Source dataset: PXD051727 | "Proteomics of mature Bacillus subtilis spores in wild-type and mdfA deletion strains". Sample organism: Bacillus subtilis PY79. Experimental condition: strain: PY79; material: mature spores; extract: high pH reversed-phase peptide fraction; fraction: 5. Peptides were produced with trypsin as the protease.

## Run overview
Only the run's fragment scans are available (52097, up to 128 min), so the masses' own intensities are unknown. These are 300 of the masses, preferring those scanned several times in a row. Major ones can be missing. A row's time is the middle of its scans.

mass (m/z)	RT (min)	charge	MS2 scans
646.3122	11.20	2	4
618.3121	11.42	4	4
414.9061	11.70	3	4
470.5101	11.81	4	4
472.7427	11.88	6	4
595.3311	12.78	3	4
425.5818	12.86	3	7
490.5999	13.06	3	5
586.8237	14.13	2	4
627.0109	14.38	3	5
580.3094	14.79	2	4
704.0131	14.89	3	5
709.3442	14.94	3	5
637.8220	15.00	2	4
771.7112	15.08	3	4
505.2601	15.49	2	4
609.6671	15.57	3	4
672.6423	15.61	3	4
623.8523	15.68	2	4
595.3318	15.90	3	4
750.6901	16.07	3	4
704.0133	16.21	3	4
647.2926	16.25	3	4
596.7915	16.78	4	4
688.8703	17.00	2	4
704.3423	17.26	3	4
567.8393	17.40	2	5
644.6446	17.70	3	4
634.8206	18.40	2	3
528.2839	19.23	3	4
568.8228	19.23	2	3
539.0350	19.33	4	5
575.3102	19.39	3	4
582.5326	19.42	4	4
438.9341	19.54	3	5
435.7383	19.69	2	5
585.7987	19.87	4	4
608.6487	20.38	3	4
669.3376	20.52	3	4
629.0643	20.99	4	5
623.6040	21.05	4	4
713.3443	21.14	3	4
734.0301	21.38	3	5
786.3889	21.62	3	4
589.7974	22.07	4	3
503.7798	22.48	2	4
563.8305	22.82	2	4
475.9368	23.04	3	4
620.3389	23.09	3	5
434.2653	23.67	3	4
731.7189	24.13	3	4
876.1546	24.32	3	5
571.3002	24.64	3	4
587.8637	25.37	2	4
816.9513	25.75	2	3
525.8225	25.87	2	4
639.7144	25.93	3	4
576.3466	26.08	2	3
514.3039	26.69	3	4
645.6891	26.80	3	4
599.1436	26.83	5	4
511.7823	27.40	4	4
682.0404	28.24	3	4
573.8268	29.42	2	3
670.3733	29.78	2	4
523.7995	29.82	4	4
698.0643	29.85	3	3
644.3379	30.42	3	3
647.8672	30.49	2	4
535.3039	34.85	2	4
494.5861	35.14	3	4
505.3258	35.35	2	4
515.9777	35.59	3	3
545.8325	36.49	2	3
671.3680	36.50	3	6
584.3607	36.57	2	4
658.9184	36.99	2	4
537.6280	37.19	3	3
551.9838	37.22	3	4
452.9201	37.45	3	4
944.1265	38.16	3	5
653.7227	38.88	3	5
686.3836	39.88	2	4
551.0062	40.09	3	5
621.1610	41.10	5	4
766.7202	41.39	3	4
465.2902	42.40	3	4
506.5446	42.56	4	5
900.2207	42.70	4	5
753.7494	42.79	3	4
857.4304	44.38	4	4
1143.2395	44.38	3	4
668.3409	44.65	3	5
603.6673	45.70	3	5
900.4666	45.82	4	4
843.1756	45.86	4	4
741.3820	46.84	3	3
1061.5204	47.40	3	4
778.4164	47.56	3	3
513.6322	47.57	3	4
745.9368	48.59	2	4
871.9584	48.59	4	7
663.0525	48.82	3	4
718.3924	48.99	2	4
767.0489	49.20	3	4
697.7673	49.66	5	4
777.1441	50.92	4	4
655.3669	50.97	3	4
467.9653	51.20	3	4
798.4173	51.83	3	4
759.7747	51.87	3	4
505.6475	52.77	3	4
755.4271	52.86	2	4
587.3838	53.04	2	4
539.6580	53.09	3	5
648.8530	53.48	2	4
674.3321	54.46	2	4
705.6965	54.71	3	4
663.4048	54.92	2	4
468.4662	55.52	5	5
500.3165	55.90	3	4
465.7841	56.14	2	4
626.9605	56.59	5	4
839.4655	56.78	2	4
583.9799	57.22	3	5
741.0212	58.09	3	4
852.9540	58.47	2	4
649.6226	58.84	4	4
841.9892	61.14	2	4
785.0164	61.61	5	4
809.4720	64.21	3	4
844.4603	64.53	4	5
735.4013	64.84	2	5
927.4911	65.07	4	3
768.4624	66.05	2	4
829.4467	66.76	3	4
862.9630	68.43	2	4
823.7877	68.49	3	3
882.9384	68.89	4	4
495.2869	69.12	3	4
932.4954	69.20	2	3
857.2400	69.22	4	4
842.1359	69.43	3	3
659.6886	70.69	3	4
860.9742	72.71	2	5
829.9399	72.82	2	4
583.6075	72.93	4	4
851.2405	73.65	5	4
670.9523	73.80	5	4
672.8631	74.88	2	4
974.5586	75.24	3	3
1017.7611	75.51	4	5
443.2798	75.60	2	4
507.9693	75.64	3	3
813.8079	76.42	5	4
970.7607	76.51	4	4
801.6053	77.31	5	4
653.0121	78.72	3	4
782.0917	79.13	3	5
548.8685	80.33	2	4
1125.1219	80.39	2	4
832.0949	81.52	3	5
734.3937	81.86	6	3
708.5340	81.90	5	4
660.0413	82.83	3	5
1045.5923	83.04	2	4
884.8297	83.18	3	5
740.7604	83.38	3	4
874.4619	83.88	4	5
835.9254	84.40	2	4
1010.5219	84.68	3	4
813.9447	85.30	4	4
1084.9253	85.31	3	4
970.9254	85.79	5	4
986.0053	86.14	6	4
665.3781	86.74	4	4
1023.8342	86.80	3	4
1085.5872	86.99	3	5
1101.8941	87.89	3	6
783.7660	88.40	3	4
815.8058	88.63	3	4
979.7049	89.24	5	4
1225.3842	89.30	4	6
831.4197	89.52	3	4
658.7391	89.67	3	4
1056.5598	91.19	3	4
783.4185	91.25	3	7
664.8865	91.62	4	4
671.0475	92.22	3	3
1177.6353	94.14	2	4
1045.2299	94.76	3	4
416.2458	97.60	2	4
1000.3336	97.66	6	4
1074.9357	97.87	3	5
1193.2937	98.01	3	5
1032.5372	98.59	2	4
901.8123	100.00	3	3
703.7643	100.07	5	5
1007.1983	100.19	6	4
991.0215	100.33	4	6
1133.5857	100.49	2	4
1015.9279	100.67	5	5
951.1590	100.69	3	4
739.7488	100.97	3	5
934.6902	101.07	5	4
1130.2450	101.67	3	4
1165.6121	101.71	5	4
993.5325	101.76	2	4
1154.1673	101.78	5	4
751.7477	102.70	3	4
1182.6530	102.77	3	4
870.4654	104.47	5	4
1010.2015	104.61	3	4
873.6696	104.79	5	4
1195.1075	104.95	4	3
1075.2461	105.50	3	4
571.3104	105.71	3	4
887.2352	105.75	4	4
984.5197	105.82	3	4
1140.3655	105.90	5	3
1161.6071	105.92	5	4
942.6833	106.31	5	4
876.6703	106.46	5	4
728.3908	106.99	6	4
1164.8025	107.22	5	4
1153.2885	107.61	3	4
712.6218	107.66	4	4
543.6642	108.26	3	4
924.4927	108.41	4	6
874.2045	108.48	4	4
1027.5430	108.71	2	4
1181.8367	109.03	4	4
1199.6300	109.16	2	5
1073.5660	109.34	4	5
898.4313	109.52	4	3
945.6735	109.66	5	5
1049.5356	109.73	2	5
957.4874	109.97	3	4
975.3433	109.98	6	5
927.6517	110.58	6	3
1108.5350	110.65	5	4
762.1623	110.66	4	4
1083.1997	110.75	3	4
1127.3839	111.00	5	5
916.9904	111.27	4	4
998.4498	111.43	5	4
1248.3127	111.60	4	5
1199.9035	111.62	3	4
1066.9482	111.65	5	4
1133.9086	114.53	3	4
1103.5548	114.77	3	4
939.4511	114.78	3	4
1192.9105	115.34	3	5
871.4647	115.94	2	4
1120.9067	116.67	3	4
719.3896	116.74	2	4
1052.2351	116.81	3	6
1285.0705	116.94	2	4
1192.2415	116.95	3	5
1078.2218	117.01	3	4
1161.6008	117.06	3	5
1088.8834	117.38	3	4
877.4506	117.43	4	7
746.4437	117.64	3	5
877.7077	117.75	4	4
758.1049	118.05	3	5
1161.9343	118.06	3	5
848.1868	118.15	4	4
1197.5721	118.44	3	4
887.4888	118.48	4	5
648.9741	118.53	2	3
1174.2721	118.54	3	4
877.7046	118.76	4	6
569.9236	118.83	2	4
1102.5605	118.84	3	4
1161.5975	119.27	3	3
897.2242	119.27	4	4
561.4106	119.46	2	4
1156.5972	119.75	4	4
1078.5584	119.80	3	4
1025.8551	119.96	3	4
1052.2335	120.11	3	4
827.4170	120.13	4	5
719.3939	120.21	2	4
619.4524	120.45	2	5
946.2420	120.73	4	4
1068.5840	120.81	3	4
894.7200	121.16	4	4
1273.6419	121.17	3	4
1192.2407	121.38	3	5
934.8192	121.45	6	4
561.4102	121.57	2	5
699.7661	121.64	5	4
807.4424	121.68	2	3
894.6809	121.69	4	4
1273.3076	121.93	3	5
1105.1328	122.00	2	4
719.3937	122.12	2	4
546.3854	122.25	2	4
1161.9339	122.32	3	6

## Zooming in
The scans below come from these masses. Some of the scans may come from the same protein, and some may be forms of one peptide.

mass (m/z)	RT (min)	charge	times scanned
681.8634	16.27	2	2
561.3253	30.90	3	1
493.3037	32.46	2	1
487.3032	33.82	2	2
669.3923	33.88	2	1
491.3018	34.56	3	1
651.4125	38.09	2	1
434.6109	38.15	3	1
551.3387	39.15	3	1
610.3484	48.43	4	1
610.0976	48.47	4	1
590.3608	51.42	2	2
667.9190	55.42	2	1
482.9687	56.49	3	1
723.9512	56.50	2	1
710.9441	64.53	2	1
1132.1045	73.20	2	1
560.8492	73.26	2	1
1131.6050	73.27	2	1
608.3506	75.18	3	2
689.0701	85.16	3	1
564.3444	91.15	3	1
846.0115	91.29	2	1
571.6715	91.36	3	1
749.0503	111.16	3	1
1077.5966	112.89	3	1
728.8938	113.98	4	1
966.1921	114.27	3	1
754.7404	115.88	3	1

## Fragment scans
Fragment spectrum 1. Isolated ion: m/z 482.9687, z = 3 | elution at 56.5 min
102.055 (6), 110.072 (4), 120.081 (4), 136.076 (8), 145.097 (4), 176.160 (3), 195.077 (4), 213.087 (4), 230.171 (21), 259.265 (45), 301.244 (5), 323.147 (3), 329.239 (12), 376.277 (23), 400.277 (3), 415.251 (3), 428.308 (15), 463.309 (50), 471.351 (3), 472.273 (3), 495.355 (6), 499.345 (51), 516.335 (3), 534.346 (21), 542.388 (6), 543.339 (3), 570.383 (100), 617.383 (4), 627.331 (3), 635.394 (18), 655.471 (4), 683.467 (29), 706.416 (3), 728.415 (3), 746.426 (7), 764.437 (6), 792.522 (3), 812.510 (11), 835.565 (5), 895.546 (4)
Rank 1: [+229.1629]-VVAAIETASK[+229.1629] - 99%
Peak identities:
570.383	b4
499.345	b3
463.309	y2
683.467	b5
376.277	y1
534.346	y3
230.171	whole tag
635.394	y4
428.308	b2
329.239	b1
812.510	b6
746.426	y5-H2O
542.388	a4
102.055	Imm-E
764.437	y5
301.244	a1
655.471	a5
617.383	y4-H2O
895.546	b7-H2O
471.351	a3
516.335	y3-H2O

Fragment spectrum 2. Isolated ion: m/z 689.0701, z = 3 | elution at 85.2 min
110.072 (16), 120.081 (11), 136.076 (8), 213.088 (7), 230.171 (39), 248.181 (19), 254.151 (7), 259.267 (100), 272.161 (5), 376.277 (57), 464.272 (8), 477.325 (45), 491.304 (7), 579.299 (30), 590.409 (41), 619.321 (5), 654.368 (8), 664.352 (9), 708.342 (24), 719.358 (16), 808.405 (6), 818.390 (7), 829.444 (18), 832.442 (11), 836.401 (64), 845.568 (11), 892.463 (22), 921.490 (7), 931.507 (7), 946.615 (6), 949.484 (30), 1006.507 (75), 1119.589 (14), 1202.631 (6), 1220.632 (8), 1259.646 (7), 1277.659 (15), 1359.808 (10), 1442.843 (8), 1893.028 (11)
Rank 1: [+229.1629]-SFN[+0.9840]EQLGLTGVVLTK[+229.1629] - 99%
Peak identities:
1006.507	b7
836.401	b5
376.277	y1
477.325	y2
590.409	y3
230.171	whole tag
579.299	b3
949.484	b6
708.342	b4
1277.659	b10
1119.589	b8
120.081	Imm-F
845.568	y6
464.272	b2
1220.632	b9
921.490	a6
818.390	b5-H2O
1259.646	b10-H2O
254.151	int(GLT-H2O)
808.405	a5
946.615	y7
1202.631	b9-H2O
272.161	int(GLT)

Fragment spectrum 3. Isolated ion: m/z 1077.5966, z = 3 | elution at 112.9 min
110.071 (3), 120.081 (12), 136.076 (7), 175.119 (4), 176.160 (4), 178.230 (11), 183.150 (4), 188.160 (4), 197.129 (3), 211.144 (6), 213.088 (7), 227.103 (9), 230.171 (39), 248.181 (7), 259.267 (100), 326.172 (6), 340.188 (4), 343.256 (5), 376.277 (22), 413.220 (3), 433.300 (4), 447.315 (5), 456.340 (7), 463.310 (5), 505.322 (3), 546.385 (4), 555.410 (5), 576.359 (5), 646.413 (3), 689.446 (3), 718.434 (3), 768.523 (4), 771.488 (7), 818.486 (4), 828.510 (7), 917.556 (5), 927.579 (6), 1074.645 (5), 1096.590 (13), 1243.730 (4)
Rank 1: [+229.1629]-LIVTDGVFSM[+15.9949]DGNIAPLPDIVELAEK[+229.1629] - 99%
Peak identities:
230.171	whole tag
376.277	y1
120.081	Imm-F
456.340	b2
771.488	b5
828.510	b6
326.172	int(LPD)
927.579	b7
555.410	b3
1074.645	b8
576.359	y3
343.256	b1
917.556	y6
818.486	y5
689.446	y4
505.322	y2

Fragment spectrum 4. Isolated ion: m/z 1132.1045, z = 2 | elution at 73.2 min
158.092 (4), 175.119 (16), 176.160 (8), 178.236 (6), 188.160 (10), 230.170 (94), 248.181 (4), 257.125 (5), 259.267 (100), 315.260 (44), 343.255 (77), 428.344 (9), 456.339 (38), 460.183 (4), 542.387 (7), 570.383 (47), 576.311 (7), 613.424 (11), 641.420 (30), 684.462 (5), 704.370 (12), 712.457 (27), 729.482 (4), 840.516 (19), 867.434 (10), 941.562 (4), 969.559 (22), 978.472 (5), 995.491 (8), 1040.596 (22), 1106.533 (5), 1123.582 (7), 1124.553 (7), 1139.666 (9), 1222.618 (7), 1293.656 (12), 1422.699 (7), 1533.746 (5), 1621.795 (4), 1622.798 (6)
Rank 1: [+229.1629]-LINAAQEAVQQYGAGTGSVR as its M+1 isotope - 99%
Peak identities:
230.170	whole tag
343.255	b1
570.383	b3
315.260	a1
456.339	b2
641.420	b4
712.457	b5
969.559	b7
1040.596	b8
840.516	b6
175.119	y1
704.370	y8
1293.656	y13
613.424	a4
867.434	y9
428.344	a2
1139.666	b9
995.491	y10
1222.618	y12
542.387	a3
576.311	y6
1422.699	y14
1622.798	y16 13C
684.462	a5
1106.533	y11-NH3
257.125	int(QQ)
1533.746	y15-NH3
978.472	y10-NH3
1621.795	y16
941.562	a7
158.092	y1-NH3

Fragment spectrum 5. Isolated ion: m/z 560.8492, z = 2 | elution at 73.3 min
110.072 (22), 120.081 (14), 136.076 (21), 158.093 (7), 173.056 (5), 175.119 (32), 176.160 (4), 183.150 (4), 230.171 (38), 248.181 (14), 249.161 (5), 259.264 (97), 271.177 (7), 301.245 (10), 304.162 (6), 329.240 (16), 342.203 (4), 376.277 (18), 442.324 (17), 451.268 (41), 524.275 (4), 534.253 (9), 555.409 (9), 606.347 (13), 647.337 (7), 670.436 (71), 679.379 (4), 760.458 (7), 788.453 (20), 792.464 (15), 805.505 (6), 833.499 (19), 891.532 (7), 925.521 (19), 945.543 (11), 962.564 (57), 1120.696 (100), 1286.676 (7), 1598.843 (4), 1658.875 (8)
Rank 1: [+229.1629]-VLIDYLR - 99%
Peak identities:
1120.696	prec
670.436	b4
451.268	y3
230.171	whole tag
175.119	y1
136.076	Imm-Y
833.499	b5
442.324	b2
329.240	b1
792.464	y6
301.245	a1
555.409	b3
158.093	y1-NH3
271.177	y2-NH3
805.505	a5
679.379	y5
342.203	int(LID)

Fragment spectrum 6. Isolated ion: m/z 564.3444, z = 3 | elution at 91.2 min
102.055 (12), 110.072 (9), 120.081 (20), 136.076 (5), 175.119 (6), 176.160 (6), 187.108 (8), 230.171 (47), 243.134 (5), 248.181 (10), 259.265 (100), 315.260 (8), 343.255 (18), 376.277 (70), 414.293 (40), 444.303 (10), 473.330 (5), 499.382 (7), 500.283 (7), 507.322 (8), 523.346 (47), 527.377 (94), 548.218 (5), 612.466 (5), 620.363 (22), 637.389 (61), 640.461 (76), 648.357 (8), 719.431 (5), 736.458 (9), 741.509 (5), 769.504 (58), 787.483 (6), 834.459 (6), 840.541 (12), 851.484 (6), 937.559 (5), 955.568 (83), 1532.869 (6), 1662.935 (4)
Rank 1: [+229.1629]-LALLEADVNFK[+229.1629] - 99%
Peak identities:
527.377	b3
955.568	b7
640.461	b4
376.277	y1
637.389	y3
769.504	b5
523.346	y2
230.171	whole tag
414.293	b2
620.363	y3-NH3
120.081	Imm-F
343.255	b1
840.541	b6
102.055	Imm-E
736.458	y4
315.260	a1
499.382	a3
834.459	y5-NH3
851.484	y5
741.509	a5
719.431	y4-NH3
612.466	a4
243.134	int(LE)
937.559	b7-H2O

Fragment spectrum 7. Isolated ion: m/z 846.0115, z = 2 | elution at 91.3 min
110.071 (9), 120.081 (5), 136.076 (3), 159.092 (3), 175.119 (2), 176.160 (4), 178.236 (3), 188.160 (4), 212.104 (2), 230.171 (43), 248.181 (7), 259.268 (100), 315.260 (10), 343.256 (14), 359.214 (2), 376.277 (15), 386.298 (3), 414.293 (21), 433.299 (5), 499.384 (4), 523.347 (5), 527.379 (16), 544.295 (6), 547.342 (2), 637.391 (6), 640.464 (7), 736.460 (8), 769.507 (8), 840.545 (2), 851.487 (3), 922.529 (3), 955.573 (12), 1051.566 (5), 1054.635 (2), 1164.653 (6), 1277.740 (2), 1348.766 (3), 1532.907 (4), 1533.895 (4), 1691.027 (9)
Same neutral mass as scan 6, at another charge and at about the same time. Recurring here: that scan's b5, b6, b7, y1, y2, y3, y4 and y5.
Rank 1: [+229.1629]-LALLEADVNFK[+229.1629] - 99%
Peak identities:
230.171	whole tag
414.293	b2
527.379	b3
376.277	y1
343.256	b1
955.573	b7
315.260	a1
1691.027	prec
769.507	b5
736.460	y4
640.464	b4
1164.653	y8
637.391	y3
120.081	Imm-F
523.347	y2
1051.566	y7
499.384	a3
922.529	y6
851.487	y5
386.298	a2
1348.766	y10
840.545	b6
1054.635	b8
1277.740	y9

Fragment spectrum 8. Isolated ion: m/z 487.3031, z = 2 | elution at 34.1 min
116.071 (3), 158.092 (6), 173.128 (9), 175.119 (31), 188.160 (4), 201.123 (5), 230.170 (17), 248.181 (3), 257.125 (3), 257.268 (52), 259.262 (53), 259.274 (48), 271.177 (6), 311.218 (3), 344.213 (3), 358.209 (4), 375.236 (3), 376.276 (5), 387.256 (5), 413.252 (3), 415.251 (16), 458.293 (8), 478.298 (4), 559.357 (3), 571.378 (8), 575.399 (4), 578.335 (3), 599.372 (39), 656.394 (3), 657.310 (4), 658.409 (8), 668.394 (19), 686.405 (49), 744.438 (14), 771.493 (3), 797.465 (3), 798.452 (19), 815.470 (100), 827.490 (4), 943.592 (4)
Rank 1: [+229.1629]-GGAALSIR - 95%
Peak identities:
686.405	b6
599.372	b5
175.119	y1
668.394	b6-H2O
230.170	whole tag
415.251	b3
658.409	a6
571.378	a5
158.092	y1-NH3
271.177	y2-NH3
387.256	a3
358.209	y3-NH3
478.298	prec-H2O^2
559.357	y5
344.213	b2
375.236	y3

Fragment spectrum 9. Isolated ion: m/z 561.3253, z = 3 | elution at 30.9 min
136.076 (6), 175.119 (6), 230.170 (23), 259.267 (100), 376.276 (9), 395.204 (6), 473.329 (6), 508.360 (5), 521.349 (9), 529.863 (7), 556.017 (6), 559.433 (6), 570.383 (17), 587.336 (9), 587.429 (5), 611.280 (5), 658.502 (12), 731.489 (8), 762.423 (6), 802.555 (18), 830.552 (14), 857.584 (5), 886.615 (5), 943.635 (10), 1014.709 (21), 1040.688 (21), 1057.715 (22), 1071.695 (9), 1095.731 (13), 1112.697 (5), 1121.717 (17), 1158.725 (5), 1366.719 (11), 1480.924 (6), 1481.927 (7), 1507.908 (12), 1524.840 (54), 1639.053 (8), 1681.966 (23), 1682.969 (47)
Rank 1: [+229.1629]-K[+229.1629]SGVIQSEGYR - 90%
Peak identities:
1681.966	prec
230.170	whole tag
802.555	a4
830.552	b4
943.635	b5
1071.695	b6
731.489	b3
175.119	y1
395.204	y3
559.433	a1
136.076	Imm-Y
587.429	b1
611.280	y5
1158.725	b7

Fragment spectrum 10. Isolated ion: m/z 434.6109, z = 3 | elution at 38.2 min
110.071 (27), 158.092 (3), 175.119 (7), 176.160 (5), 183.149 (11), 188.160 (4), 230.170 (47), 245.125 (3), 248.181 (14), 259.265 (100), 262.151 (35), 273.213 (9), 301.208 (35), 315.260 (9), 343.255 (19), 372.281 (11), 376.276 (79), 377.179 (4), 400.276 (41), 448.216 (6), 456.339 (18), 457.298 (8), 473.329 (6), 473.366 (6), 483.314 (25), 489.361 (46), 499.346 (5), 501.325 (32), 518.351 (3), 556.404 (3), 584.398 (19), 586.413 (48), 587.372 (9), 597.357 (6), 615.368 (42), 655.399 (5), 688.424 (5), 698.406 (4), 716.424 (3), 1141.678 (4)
Rank 1: [+229.1629]-AVTNTPIK[+229.1629] - 99%
Peak identities:
376.276	y1
586.413	y3
230.170	whole tag
489.361	y2
615.368	b4
400.276	b2
301.208	b1
501.325	b3
483.314	b3-H2O
372.281	a2
273.213	a1
587.372	a4
473.329	a3
597.357	b4-H2O
698.406	b5-H2O

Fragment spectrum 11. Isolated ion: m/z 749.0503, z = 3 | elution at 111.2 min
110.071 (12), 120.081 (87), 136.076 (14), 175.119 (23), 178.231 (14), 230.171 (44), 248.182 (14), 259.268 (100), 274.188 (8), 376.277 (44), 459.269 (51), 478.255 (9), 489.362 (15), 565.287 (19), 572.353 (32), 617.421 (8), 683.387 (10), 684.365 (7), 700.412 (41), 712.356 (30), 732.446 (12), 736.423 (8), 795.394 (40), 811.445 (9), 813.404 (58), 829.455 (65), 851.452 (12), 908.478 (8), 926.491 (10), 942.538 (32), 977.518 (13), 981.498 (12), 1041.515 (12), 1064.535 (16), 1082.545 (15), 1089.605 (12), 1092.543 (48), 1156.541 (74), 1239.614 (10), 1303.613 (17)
Rank 1: [+229.1629]-TM[+15.9949]SFTLDDFLEQLGQVR - 99%
Peak identities:
120.081	Imm-F
1156.541	b8
829.455	y7
813.404	b5
459.269	y4
1092.543	b8-CH4SO
230.171	whole tag
700.412	y6
795.394	b5-H2O
942.538	y8
572.353	y5
712.356	b4
175.119	y1
565.287	b3
1303.613	b9
977.518	b7-CH4SO
1041.515	b7
1089.605	y9
683.387	y6-NH3
1239.614	b9-CH4SO
926.491	b6
478.255	b2
811.445	y7-H2O
908.478	b6-H2O
274.188	y2
684.365	a4

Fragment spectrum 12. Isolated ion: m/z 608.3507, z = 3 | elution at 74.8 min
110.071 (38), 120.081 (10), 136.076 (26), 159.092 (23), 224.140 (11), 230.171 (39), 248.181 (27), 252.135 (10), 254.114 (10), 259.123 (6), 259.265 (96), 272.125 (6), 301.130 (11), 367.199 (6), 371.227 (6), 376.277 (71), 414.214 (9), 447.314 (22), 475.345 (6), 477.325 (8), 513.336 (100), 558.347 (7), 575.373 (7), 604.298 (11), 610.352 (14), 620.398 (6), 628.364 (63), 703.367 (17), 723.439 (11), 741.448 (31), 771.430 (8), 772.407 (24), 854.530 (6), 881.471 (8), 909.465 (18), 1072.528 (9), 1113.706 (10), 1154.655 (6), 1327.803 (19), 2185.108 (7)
Rank 1: no confident match

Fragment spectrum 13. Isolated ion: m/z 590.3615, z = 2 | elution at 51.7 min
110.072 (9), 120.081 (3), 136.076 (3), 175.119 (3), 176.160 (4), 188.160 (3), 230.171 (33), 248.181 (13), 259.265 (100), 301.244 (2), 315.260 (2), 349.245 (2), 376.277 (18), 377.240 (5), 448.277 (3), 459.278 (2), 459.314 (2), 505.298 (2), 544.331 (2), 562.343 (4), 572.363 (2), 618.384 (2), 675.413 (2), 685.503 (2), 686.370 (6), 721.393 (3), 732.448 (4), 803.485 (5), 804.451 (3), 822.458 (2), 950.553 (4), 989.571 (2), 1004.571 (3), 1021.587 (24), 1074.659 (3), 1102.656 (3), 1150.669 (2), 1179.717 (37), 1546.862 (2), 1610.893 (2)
Rank 1: [+229.1629]-FAGLGEK[+229.1629] - 99%
Peak identities:
1179.717	prec
230.171	whole tag
376.277	y1
803.485	y6
377.240	b1
562.343	y3
732.448	y5
120.081	Imm-F
448.277	b2
804.451	b6
349.245	a1
505.298	b3
618.384	b4
544.331	y3-H2O

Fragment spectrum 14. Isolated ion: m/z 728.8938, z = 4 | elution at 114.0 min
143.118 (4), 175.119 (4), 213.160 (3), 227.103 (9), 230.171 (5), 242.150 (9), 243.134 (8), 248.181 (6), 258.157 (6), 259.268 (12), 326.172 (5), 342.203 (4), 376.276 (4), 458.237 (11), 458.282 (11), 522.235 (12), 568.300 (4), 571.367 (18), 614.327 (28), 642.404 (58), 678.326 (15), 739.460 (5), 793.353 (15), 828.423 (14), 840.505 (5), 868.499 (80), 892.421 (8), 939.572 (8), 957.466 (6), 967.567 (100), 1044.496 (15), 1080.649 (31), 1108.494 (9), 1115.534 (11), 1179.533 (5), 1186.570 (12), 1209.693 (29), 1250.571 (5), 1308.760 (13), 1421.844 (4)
Rank 1: [+229.1629]-VEIAPEVIEVIAGIAASEVDGVAEM[+15.9949]R - 99%
Peak identities:
967.567	b7
868.499	b6
642.404	b4
1080.649	b8
1209.693	b9
614.327	y6-CH4SO
571.367	b3
793.353	y7
678.326	y6
1044.496	y10-CH4SO
828.423	y8-CH4SO
1308.760	b10
1186.570	y12-CH4SO
522.235	y4
1115.534	y11-CH4SO
458.282	b2
458.237	y4-CH4SO
227.103	int(PE)
242.150	int(IAG)
1108.494	y10
939.572	a7
892.421	y8
243.134	int(EI)
258.157	y2-CH4SO
957.466	y9-CH4SO
230.171	whole tag
840.505	a6
1179.533	y11
326.172	int(PEV)
739.460	b5
1250.571	y12
568.300	int(PEVIE)
342.203	int(EVI)
175.119	y1
1421.844	b11
213.160	int(VI)

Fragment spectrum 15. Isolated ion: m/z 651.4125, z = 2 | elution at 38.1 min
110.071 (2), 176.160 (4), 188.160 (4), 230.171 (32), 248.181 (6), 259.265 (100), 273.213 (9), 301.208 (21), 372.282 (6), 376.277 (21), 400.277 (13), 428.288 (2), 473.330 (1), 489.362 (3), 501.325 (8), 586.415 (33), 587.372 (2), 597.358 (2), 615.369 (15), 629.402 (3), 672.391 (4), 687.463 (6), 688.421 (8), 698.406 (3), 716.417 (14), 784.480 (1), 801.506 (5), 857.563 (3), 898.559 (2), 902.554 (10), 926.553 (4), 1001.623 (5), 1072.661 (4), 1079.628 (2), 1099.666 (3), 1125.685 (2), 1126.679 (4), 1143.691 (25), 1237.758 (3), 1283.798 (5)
The same neutral mass as scan 10, at another charge and at about the same time. Shared peaks include that scan's b1, b2, b3, b4, y1, y2 and y3.
Rank 1: [+229.1629]-AVTNTPIK[+229.1629] - 99%
Peak identities:
586.415	y3
230.171	whole tag
376.277	y1
301.208	b1
615.369	b4
716.417	b5
400.277	b2
902.554	y6
273.213	a1
688.421	a5
501.325	b3
372.282	a2
687.463	y4
801.506	y5
1001.623	y7
926.553	b7
698.406	b5-H2O
489.362	y2
597.358	b4-H2O
587.372	a4
898.559	a7
473.330	a3
784.480	y5-NH3

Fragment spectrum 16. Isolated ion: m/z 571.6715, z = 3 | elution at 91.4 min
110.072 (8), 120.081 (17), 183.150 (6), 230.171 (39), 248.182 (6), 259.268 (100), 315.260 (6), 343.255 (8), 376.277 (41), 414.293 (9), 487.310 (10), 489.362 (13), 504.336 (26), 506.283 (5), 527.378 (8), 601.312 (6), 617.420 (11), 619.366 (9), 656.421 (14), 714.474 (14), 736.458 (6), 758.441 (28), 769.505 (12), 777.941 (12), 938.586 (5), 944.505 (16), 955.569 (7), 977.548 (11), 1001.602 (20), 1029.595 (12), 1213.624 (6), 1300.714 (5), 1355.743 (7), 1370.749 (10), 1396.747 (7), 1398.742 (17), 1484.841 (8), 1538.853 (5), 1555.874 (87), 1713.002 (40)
Against scan 6, the neutral mass is about 21.98 Da heavier. Recurring here: scan 6's b1, b2, b3, b5, y1 and y4. Moved by the same mass: scan 6's b7 to 977.548.
Rank 1: [+229.1629]-LALLEADVNFK[+229.1629] and a sodium ion in place of a proton (+21.982 Da), position not fixed by the fragments - 85%
Peak identities:
376.277	y1
1713.002	prec
230.171	whole tag
120.081	Imm-F
944.505	y6
769.505	b5
977.548	b7
1370.749	y10
414.293	b2
343.255	b1
527.378	b3
736.458	y4
315.260	a1

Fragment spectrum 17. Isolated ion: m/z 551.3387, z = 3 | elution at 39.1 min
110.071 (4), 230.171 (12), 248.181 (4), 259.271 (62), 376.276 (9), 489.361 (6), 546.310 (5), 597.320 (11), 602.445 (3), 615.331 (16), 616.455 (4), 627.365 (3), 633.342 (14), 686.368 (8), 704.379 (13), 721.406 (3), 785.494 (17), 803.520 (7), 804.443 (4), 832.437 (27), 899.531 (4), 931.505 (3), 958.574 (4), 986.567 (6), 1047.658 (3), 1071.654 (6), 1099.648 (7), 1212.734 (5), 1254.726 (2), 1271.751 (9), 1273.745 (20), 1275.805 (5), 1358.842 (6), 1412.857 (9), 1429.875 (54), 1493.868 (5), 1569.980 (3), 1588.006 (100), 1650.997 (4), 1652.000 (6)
Rank 1: [+229.1629]-M[+15.9949]K[+229.1629]DNSLLK[+229.1629] - 90%
Peak identities:
785.494	b3-CH4SO
230.171	whole tag
376.276	y1
1099.648	b6-CH4SO
803.520	y5
986.567	b5-CH4SO
1652.000	prec
489.361	y2
1275.805	y7
1212.734	b7-CH4SO
899.531	b4-CH4SO
602.445	y3

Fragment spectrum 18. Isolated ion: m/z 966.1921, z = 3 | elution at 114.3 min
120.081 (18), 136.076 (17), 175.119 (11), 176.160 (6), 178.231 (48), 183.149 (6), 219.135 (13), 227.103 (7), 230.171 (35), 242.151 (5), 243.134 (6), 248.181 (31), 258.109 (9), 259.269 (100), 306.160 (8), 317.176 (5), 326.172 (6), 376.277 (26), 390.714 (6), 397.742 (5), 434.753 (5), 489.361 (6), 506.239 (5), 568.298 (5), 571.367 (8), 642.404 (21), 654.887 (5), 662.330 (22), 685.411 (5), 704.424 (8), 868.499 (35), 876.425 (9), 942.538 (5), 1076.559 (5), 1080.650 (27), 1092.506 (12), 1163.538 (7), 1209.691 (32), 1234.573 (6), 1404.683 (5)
Relative to scan 14, the neutral mass is about 15.99 Da lighter. Shared peaks include scan 14's b3, b4, b6, b8, b9 and y1. Shifted by that mass: scan 14's y4 to 506.239, y6 to 662.330, y8 to 876.425, y10 to 1092.506, y11 to 1163.538.
Rank 1: [+229.1629]-VEIAPEVIEVIAGIAASEVDGVAEMR - 99%
Peak identities:
230.171	whole tag
868.499	b6
1209.691	b9
1080.650	b8
662.330	y6
642.404	b4
1092.506	y10
175.119	y1
876.425	y8
306.160	y2
571.367	b3
1163.538	y11
1234.573	y12
326.172	int(PEV)
1404.683	y14
242.151	int(IAG)
568.298	int(PEVIE)
506.239	y4

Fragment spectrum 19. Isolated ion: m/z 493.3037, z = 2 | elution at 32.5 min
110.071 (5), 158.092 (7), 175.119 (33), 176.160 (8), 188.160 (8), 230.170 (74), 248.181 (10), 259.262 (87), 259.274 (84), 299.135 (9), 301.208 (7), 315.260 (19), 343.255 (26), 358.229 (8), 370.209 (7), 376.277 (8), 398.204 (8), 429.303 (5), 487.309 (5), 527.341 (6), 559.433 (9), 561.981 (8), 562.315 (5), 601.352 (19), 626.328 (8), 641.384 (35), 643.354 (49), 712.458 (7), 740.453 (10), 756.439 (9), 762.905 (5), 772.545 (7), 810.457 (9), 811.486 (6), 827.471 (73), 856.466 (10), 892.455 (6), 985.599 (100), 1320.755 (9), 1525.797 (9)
Rank 1: [+229.1629]-LPSNVAR - 99%
Peak identities:
985.599	prec
230.170	whole tag
643.354	y6
641.384	b4
175.119	y1
343.255	b1
315.260	a1
740.453	b5
299.135	int(PSN)
398.204	int(PSNV)
626.328	y6-NH3
712.458	a5
158.092	y1-NH3
527.341	b3
811.486	b6

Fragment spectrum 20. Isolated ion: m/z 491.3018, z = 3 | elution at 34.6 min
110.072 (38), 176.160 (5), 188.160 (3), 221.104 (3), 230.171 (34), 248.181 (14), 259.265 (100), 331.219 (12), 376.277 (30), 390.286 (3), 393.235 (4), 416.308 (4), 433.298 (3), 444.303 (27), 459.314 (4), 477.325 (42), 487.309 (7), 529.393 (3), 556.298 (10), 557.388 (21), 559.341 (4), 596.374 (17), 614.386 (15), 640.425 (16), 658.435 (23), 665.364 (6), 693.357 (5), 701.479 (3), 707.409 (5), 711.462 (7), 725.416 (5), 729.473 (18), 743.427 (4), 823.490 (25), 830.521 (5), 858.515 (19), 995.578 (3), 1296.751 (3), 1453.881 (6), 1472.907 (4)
Rank 1: [+229.1629]-TIITAEHTK[+229.1629] - 99%
Peak identities:
477.325	y2
110.072	Imm-H
230.171	whole tag
376.277	y1
444.303	b2
658.435	b4
557.388	b3
858.515	b6
729.473	b5
596.374	y3-H2O
640.425	b4-H2O
614.386	y3
331.219	b1
711.462	b5-H2O
830.521	a6
725.416	y4-H2O
416.308	a2
459.314	y2-H2O
743.427	y4
529.393	a3
701.479	a5
995.578	b7

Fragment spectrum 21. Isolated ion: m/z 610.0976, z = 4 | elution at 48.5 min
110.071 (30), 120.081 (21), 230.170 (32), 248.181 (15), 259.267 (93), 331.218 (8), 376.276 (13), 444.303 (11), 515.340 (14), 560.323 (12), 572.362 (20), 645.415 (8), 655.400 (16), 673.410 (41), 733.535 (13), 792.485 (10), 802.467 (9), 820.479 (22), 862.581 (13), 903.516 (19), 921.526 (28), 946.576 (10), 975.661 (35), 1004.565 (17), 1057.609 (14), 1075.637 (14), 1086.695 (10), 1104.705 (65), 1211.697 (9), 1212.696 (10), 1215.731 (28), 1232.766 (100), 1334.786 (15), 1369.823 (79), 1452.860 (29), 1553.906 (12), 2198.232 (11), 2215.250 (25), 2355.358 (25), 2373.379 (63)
Rank 1: [+229.1629]-TIAGTFTM[+15.9949]HQELEK[+229.1629]K[+229.1629] - 99%
Peak identities:
1232.766	y6
1369.823	y7
1104.705	y5
673.410	b5
975.661	y4
230.170	whole tag
110.071	Imm-H
1452.860	y8-CH4SO
1215.731	y6-NH3
921.526	b7
820.479	b6
120.081	Imm-F
572.362	b4
903.516	b7-H2O
1004.565	b8-CH4SO
655.400	b5-H2O
515.340	b3
862.581	y3
733.535	y2
376.276	y1
1553.906	y9-CH4SO
444.303	b2
792.485	a6
1086.695	y5-H2O
802.467	b6-H2O
331.218	b1
645.415	a5

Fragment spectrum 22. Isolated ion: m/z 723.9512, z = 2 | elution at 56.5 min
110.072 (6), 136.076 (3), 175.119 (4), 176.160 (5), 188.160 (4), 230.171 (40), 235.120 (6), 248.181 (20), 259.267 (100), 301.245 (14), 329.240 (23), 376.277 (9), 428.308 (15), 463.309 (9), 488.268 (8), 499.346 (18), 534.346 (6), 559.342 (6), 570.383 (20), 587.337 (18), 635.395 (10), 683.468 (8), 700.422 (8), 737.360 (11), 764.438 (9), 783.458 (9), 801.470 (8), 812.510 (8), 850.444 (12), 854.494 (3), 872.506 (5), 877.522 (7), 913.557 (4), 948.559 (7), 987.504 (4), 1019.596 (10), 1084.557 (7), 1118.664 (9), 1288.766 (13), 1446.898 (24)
The same neutral mass as scan 1, in a different charge state and at about the same time. The peaks in common include that scan's b4, b5, b6, y1, y2, y3, y4 and y5.
Rank 1: [+229.1629]-VVAAIETASK[+229.1629] - 99%
Peak identities:
230.171	whole tag
1446.898	prec
329.240	b1
570.383	b4
499.346	b3
428.308	b2
301.245	a1
1019.596	y8
635.395	y4
376.277	y1
764.438	y5
1118.664	y9
463.309	y2
812.510	b6
683.468	b5
877.522	y6
948.559	y7
534.346	y3
913.557	b7

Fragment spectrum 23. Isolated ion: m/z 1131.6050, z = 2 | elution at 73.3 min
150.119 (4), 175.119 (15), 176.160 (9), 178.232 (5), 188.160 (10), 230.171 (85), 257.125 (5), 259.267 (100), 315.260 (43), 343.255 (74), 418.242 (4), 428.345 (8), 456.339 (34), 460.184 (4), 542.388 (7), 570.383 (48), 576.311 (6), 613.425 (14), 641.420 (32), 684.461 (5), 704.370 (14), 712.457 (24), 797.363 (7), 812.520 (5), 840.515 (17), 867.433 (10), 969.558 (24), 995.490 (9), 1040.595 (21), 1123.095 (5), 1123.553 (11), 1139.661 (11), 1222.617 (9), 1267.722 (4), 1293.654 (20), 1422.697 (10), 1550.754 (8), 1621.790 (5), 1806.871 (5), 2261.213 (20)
Rank 1: [+229.1629]-LINAAQEAVQQYGAGTGSVR - 99%
Peak identities:
230.171	whole tag
343.255	b1
570.383	b3
315.260	a1
456.339	b2
641.420	b4
969.558	b7
712.457	b5
1040.595	b8
1293.654	y13
840.515	b6
175.119	y1
704.370	y8
613.425	a4
1139.661	b9
1123.553	y11
867.433	y9
1422.697	y14
995.490	y10
1222.617	y12
428.345	a2
1550.754	y15
542.388	a3
576.311	y6
1806.871	y18
1621.790	y16
1123.095	prec-NH3^2
257.125	int(QQ)
684.461	a5
812.520	a6
418.242	y4
1267.722	b10

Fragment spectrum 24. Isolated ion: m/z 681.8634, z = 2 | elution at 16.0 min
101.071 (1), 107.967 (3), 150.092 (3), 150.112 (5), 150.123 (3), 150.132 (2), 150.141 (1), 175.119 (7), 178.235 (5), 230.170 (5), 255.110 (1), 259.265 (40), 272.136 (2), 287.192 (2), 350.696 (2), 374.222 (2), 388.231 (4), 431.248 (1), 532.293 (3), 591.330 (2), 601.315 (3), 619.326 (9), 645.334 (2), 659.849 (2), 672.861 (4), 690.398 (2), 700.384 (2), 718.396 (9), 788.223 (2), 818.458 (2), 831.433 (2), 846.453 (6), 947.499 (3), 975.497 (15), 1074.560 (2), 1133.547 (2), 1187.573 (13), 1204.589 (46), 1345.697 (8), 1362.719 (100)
Rank 1: [+229.1629]-GSGTSVQEVNR - 99%
Peak identities:
1362.719	prec
975.497	b8
619.326	b5
718.396	b6
175.119	y1
846.453	b7
230.170	whole tag
388.231	y3
672.861	prec-H2O^2
947.499	a8
601.315	b5-H2O
532.293	b4
1074.560	b9
645.334	y5
690.398	a6
831.433	y7
591.330	a5
272.136	y2-NH3
287.192	b1
818.458	a7
700.384	b6-H2O
374.222	b2
431.248	b3
101.071	Imm-Q

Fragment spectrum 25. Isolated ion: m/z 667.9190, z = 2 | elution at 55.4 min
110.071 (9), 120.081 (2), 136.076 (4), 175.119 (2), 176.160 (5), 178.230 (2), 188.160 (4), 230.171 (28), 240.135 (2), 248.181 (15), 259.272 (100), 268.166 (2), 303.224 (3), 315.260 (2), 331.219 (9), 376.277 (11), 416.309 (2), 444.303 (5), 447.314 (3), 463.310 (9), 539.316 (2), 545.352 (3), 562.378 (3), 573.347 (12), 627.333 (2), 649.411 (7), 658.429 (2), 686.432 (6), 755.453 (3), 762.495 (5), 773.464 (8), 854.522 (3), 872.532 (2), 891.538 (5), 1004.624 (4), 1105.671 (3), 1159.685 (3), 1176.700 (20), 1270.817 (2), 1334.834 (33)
Rank 1: [+229.1629]-TIELSVSK[+229.1629] - 99%
Peak identities:
1334.834	prec
230.171	whole tag
573.347	b3
376.277	y1
331.219	b1
463.310	y2
773.464	b5
649.411	y4
686.432	b4
891.538	y6
762.495	y5
444.303	b2
1004.624	y7
303.224	a1
545.352	a3
562.378	y3
755.453	b5-H2O
854.522	b6-H2O
416.309	a2
872.532	b6

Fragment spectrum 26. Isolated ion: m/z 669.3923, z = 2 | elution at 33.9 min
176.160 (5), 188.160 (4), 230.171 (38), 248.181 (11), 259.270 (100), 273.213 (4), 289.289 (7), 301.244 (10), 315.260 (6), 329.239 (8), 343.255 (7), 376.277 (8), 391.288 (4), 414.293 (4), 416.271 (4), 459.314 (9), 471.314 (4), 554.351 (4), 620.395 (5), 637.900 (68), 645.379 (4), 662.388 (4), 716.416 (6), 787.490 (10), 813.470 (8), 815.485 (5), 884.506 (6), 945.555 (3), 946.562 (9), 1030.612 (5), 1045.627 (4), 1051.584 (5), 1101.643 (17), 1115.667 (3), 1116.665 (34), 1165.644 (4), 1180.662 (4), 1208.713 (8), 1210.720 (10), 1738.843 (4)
Rank 1: [+229.1629]-VSAGTAVM[+15.9949]K[+229.1629] - 80%
Peak identities:
230.171	whole tag
301.244	a1
787.490	a7
459.314	a3
376.277	y1
329.239	b1
716.416	b6
815.485	b7
645.379	b5
416.271	b2
945.555	y8-CH4SO

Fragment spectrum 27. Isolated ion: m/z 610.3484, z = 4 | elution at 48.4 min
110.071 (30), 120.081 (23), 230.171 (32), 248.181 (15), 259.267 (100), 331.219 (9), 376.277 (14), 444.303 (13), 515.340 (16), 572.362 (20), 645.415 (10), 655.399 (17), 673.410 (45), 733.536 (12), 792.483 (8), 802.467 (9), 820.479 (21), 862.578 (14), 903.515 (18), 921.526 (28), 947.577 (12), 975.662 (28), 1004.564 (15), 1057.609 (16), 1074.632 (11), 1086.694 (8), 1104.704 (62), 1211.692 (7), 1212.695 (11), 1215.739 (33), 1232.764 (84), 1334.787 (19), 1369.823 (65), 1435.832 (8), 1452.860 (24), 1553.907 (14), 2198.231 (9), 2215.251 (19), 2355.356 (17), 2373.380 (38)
Rank 1: [+229.1629]-TIAGTFTM[+15.9949]HQELEK[+229.1629]K[+229.1629] as its M+1 isotope - 95%
Peak identities:
1232.764	y6
1369.823	y7
1104.704	y5
673.410	b5
1215.739	y6-NH3
230.171	whole tag
110.071	Imm-H
921.526	b7
975.662	y4
1452.860	y8-CH4SO
120.081	Imm-F
820.479	b6
572.362	b4
903.515	b7-H2O
655.399	b5-H2O
515.340	b3
1004.564	b8-CH4SO
862.578	y3
1553.907	y9-CH4SO
376.277	y1
444.303	b2
733.536	y2
645.415	a5
331.219	b1
802.467	b6-H2O
792.483	a6
1086.694	y5-H2O

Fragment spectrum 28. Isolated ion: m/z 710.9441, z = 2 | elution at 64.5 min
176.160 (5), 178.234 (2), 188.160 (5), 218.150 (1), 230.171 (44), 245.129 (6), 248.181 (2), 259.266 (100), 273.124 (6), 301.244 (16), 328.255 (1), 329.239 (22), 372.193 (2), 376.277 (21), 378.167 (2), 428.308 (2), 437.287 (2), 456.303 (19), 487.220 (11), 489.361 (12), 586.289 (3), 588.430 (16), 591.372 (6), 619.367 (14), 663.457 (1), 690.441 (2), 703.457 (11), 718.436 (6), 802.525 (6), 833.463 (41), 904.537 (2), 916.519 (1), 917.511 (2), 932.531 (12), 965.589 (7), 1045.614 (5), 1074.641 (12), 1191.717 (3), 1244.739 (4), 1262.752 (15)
Rank 1: [+229.1629]-FIDLDVIK[+229.1629] - 90%
Peak identities:
230.171	whole tag
833.463	b5
376.277	y1
588.430	y3
932.531	b6
489.361	y2
703.457	y4
718.436	b4
1045.614	b7
690.441	a4
904.537	a6

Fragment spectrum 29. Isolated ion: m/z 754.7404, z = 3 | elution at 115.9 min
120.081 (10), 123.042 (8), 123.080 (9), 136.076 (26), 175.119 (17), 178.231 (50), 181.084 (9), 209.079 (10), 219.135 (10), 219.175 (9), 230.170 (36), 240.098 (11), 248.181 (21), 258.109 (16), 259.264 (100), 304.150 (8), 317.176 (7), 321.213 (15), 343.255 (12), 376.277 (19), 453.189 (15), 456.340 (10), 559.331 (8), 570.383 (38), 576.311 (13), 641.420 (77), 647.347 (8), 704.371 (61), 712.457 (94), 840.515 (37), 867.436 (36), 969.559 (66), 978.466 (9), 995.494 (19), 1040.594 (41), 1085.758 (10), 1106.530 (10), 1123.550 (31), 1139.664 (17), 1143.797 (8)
The same neutral mass as scan 23, at another charge, but 43 min later. Shared peaks include that scan's b8, b9, y1, y6, y8, y9, y10 and y11.
Rank 1: [+229.1629]-LINAAQEAVQQYGAGTGSVR - 99%
Peak identities:
712.457	b5
641.420	b4
969.559	b7
704.371	y8
1040.594	b8
570.383	b3
840.515	b6
867.436	y9
230.170	whole tag
1123.550	y11
136.076	Imm-Y
995.494	y10
1139.664	b9
175.119	y1
258.109	int(QE)
576.311	y6
343.255	b1
240.098	int(QE-H2O)
456.340	b2
1106.530	y11-NH3
978.466	y10-NH3
647.347	y7

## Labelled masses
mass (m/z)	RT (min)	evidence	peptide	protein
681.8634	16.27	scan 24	[+229.1629]-GSGTSVQEVNR	ffh
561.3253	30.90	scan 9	[+229.1629]-K[+229.1629]SGVIQSEGYR	hutP
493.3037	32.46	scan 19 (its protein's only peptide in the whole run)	[+229.1629]-LPSNVAR	tuaE (rests on one peptide)
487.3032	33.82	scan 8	[+229.1629]-GGAALSIR	ffh
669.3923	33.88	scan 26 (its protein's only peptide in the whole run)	[+229.1629]-VSAGTAVM[+15.9949]K[+229.1629] (uncertain)	yesR, if the peptide is right (rests on one peptide)
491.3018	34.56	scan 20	[+229.1629]-TIITAEHTK[+229.1629]	kbl
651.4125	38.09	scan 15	[+229.1629]-AVTNTPIK[+229.1629]	ffh
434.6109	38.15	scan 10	[+229.1629]-AVTNTPIK[+229.1629]	ffh
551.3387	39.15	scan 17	[+229.1629]-M[+15.9949]K[+229.1629]DNSLLK[+229.1629]	yqhY
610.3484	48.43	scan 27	[+229.1629]-TIAGTFTM[+15.9949]HQELEK[+229.1629]K[+229.1629] as its M+1 isotope	kbl
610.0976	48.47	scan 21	[+229.1629]-TIAGTFTM[+15.9949]HQELEK[+229.1629]K[+229.1629]	kbl
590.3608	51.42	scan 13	[+229.1629]-FAGLGEK[+229.1629]	ffh
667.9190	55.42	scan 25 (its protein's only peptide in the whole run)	[+229.1629]-TIELSVSK[+229.1629]	ytrF (rests on one peptide)
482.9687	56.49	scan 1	[+229.1629]-VVAAIETASK[+229.1629]	hutP
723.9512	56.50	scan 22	[+229.1629]-VVAAIETASK[+229.1629]	hutP
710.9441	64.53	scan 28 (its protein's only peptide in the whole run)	[+229.1629]-FIDLDVIK[+229.1629]	Pentapeptide containing protein (B7U5A0) (rests on one peptide)
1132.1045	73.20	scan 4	[+229.1629]-LINAAQEAVQQYGAGTGSVR as its M+1 isotope	kbl
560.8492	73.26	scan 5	[+229.1629]-VLIDYLR	kbl
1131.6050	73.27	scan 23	[+229.1629]-LINAAQEAVQQYGAGTGSVR	kbl
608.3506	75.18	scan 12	unlabelled	-
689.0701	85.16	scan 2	[+229.1629]-SFN[+0.9840]EQLGLTGVVLTK[+229.1629]	ffh
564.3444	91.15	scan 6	[+229.1629]-LALLEADVNFK[+229.1629]	ffh
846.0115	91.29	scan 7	[+229.1629]-LALLEADVNFK[+229.1629]	ffh
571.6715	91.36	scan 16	[+229.1629]-LALLEADVNFK[+229.1629] plus a sodium ion in place of a proton (+21.982 Da), site not determined	ffh
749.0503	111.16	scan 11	[+229.1629]-TM[+15.9949]SFTLDDFLEQLGQVR	ffh
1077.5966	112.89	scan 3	[+229.1629]-LIVTDGVFSM[+15.9949]DGNIAPLPDIVELAEK[+229.1629]	kbl
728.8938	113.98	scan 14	[+229.1629]-VEIAPEVIEVIAGIAASEVDGVAEM[+15.9949]R	yqhY
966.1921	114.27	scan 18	[+229.1629]-VEIAPEVIEVIAGIAASEVDGVAEMR	yqhY
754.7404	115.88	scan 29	[+229.1629]-LINAAQEAVQQYGAGTGSVR	kbl

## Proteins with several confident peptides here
- Scans 1, 9 and 22: 2 peptides of Hut operon positive regulatory protein (hutP, P10943). These scans cover residues 50-70 of its 148 residues.
- Scans 2, 6, 7, 8, 10, 11, 13, 15, 16 and 24: 7 peptides of Signal recognition particle protein (ffh, P37105). These scans cover residues 37-47, 236-250, 257-279, 326-342 and 405-415 of its 446 residues.
- Scans 3, 4, 5, 20, 21, 23, 27 and 29: 5 peptides of 8-amino-7-oxononanoate synthase 1 (kbl, O31777). These scans cover residues 59-93, 173-198, 254-260 and 364-372 of its 392 residues.
- Scans 14, 17 and 18: 2 peptides of Uncharacterized protein YqhY (yqhY, P54519). These scans cover residues 1-8 and 19-44 of its 135 residues.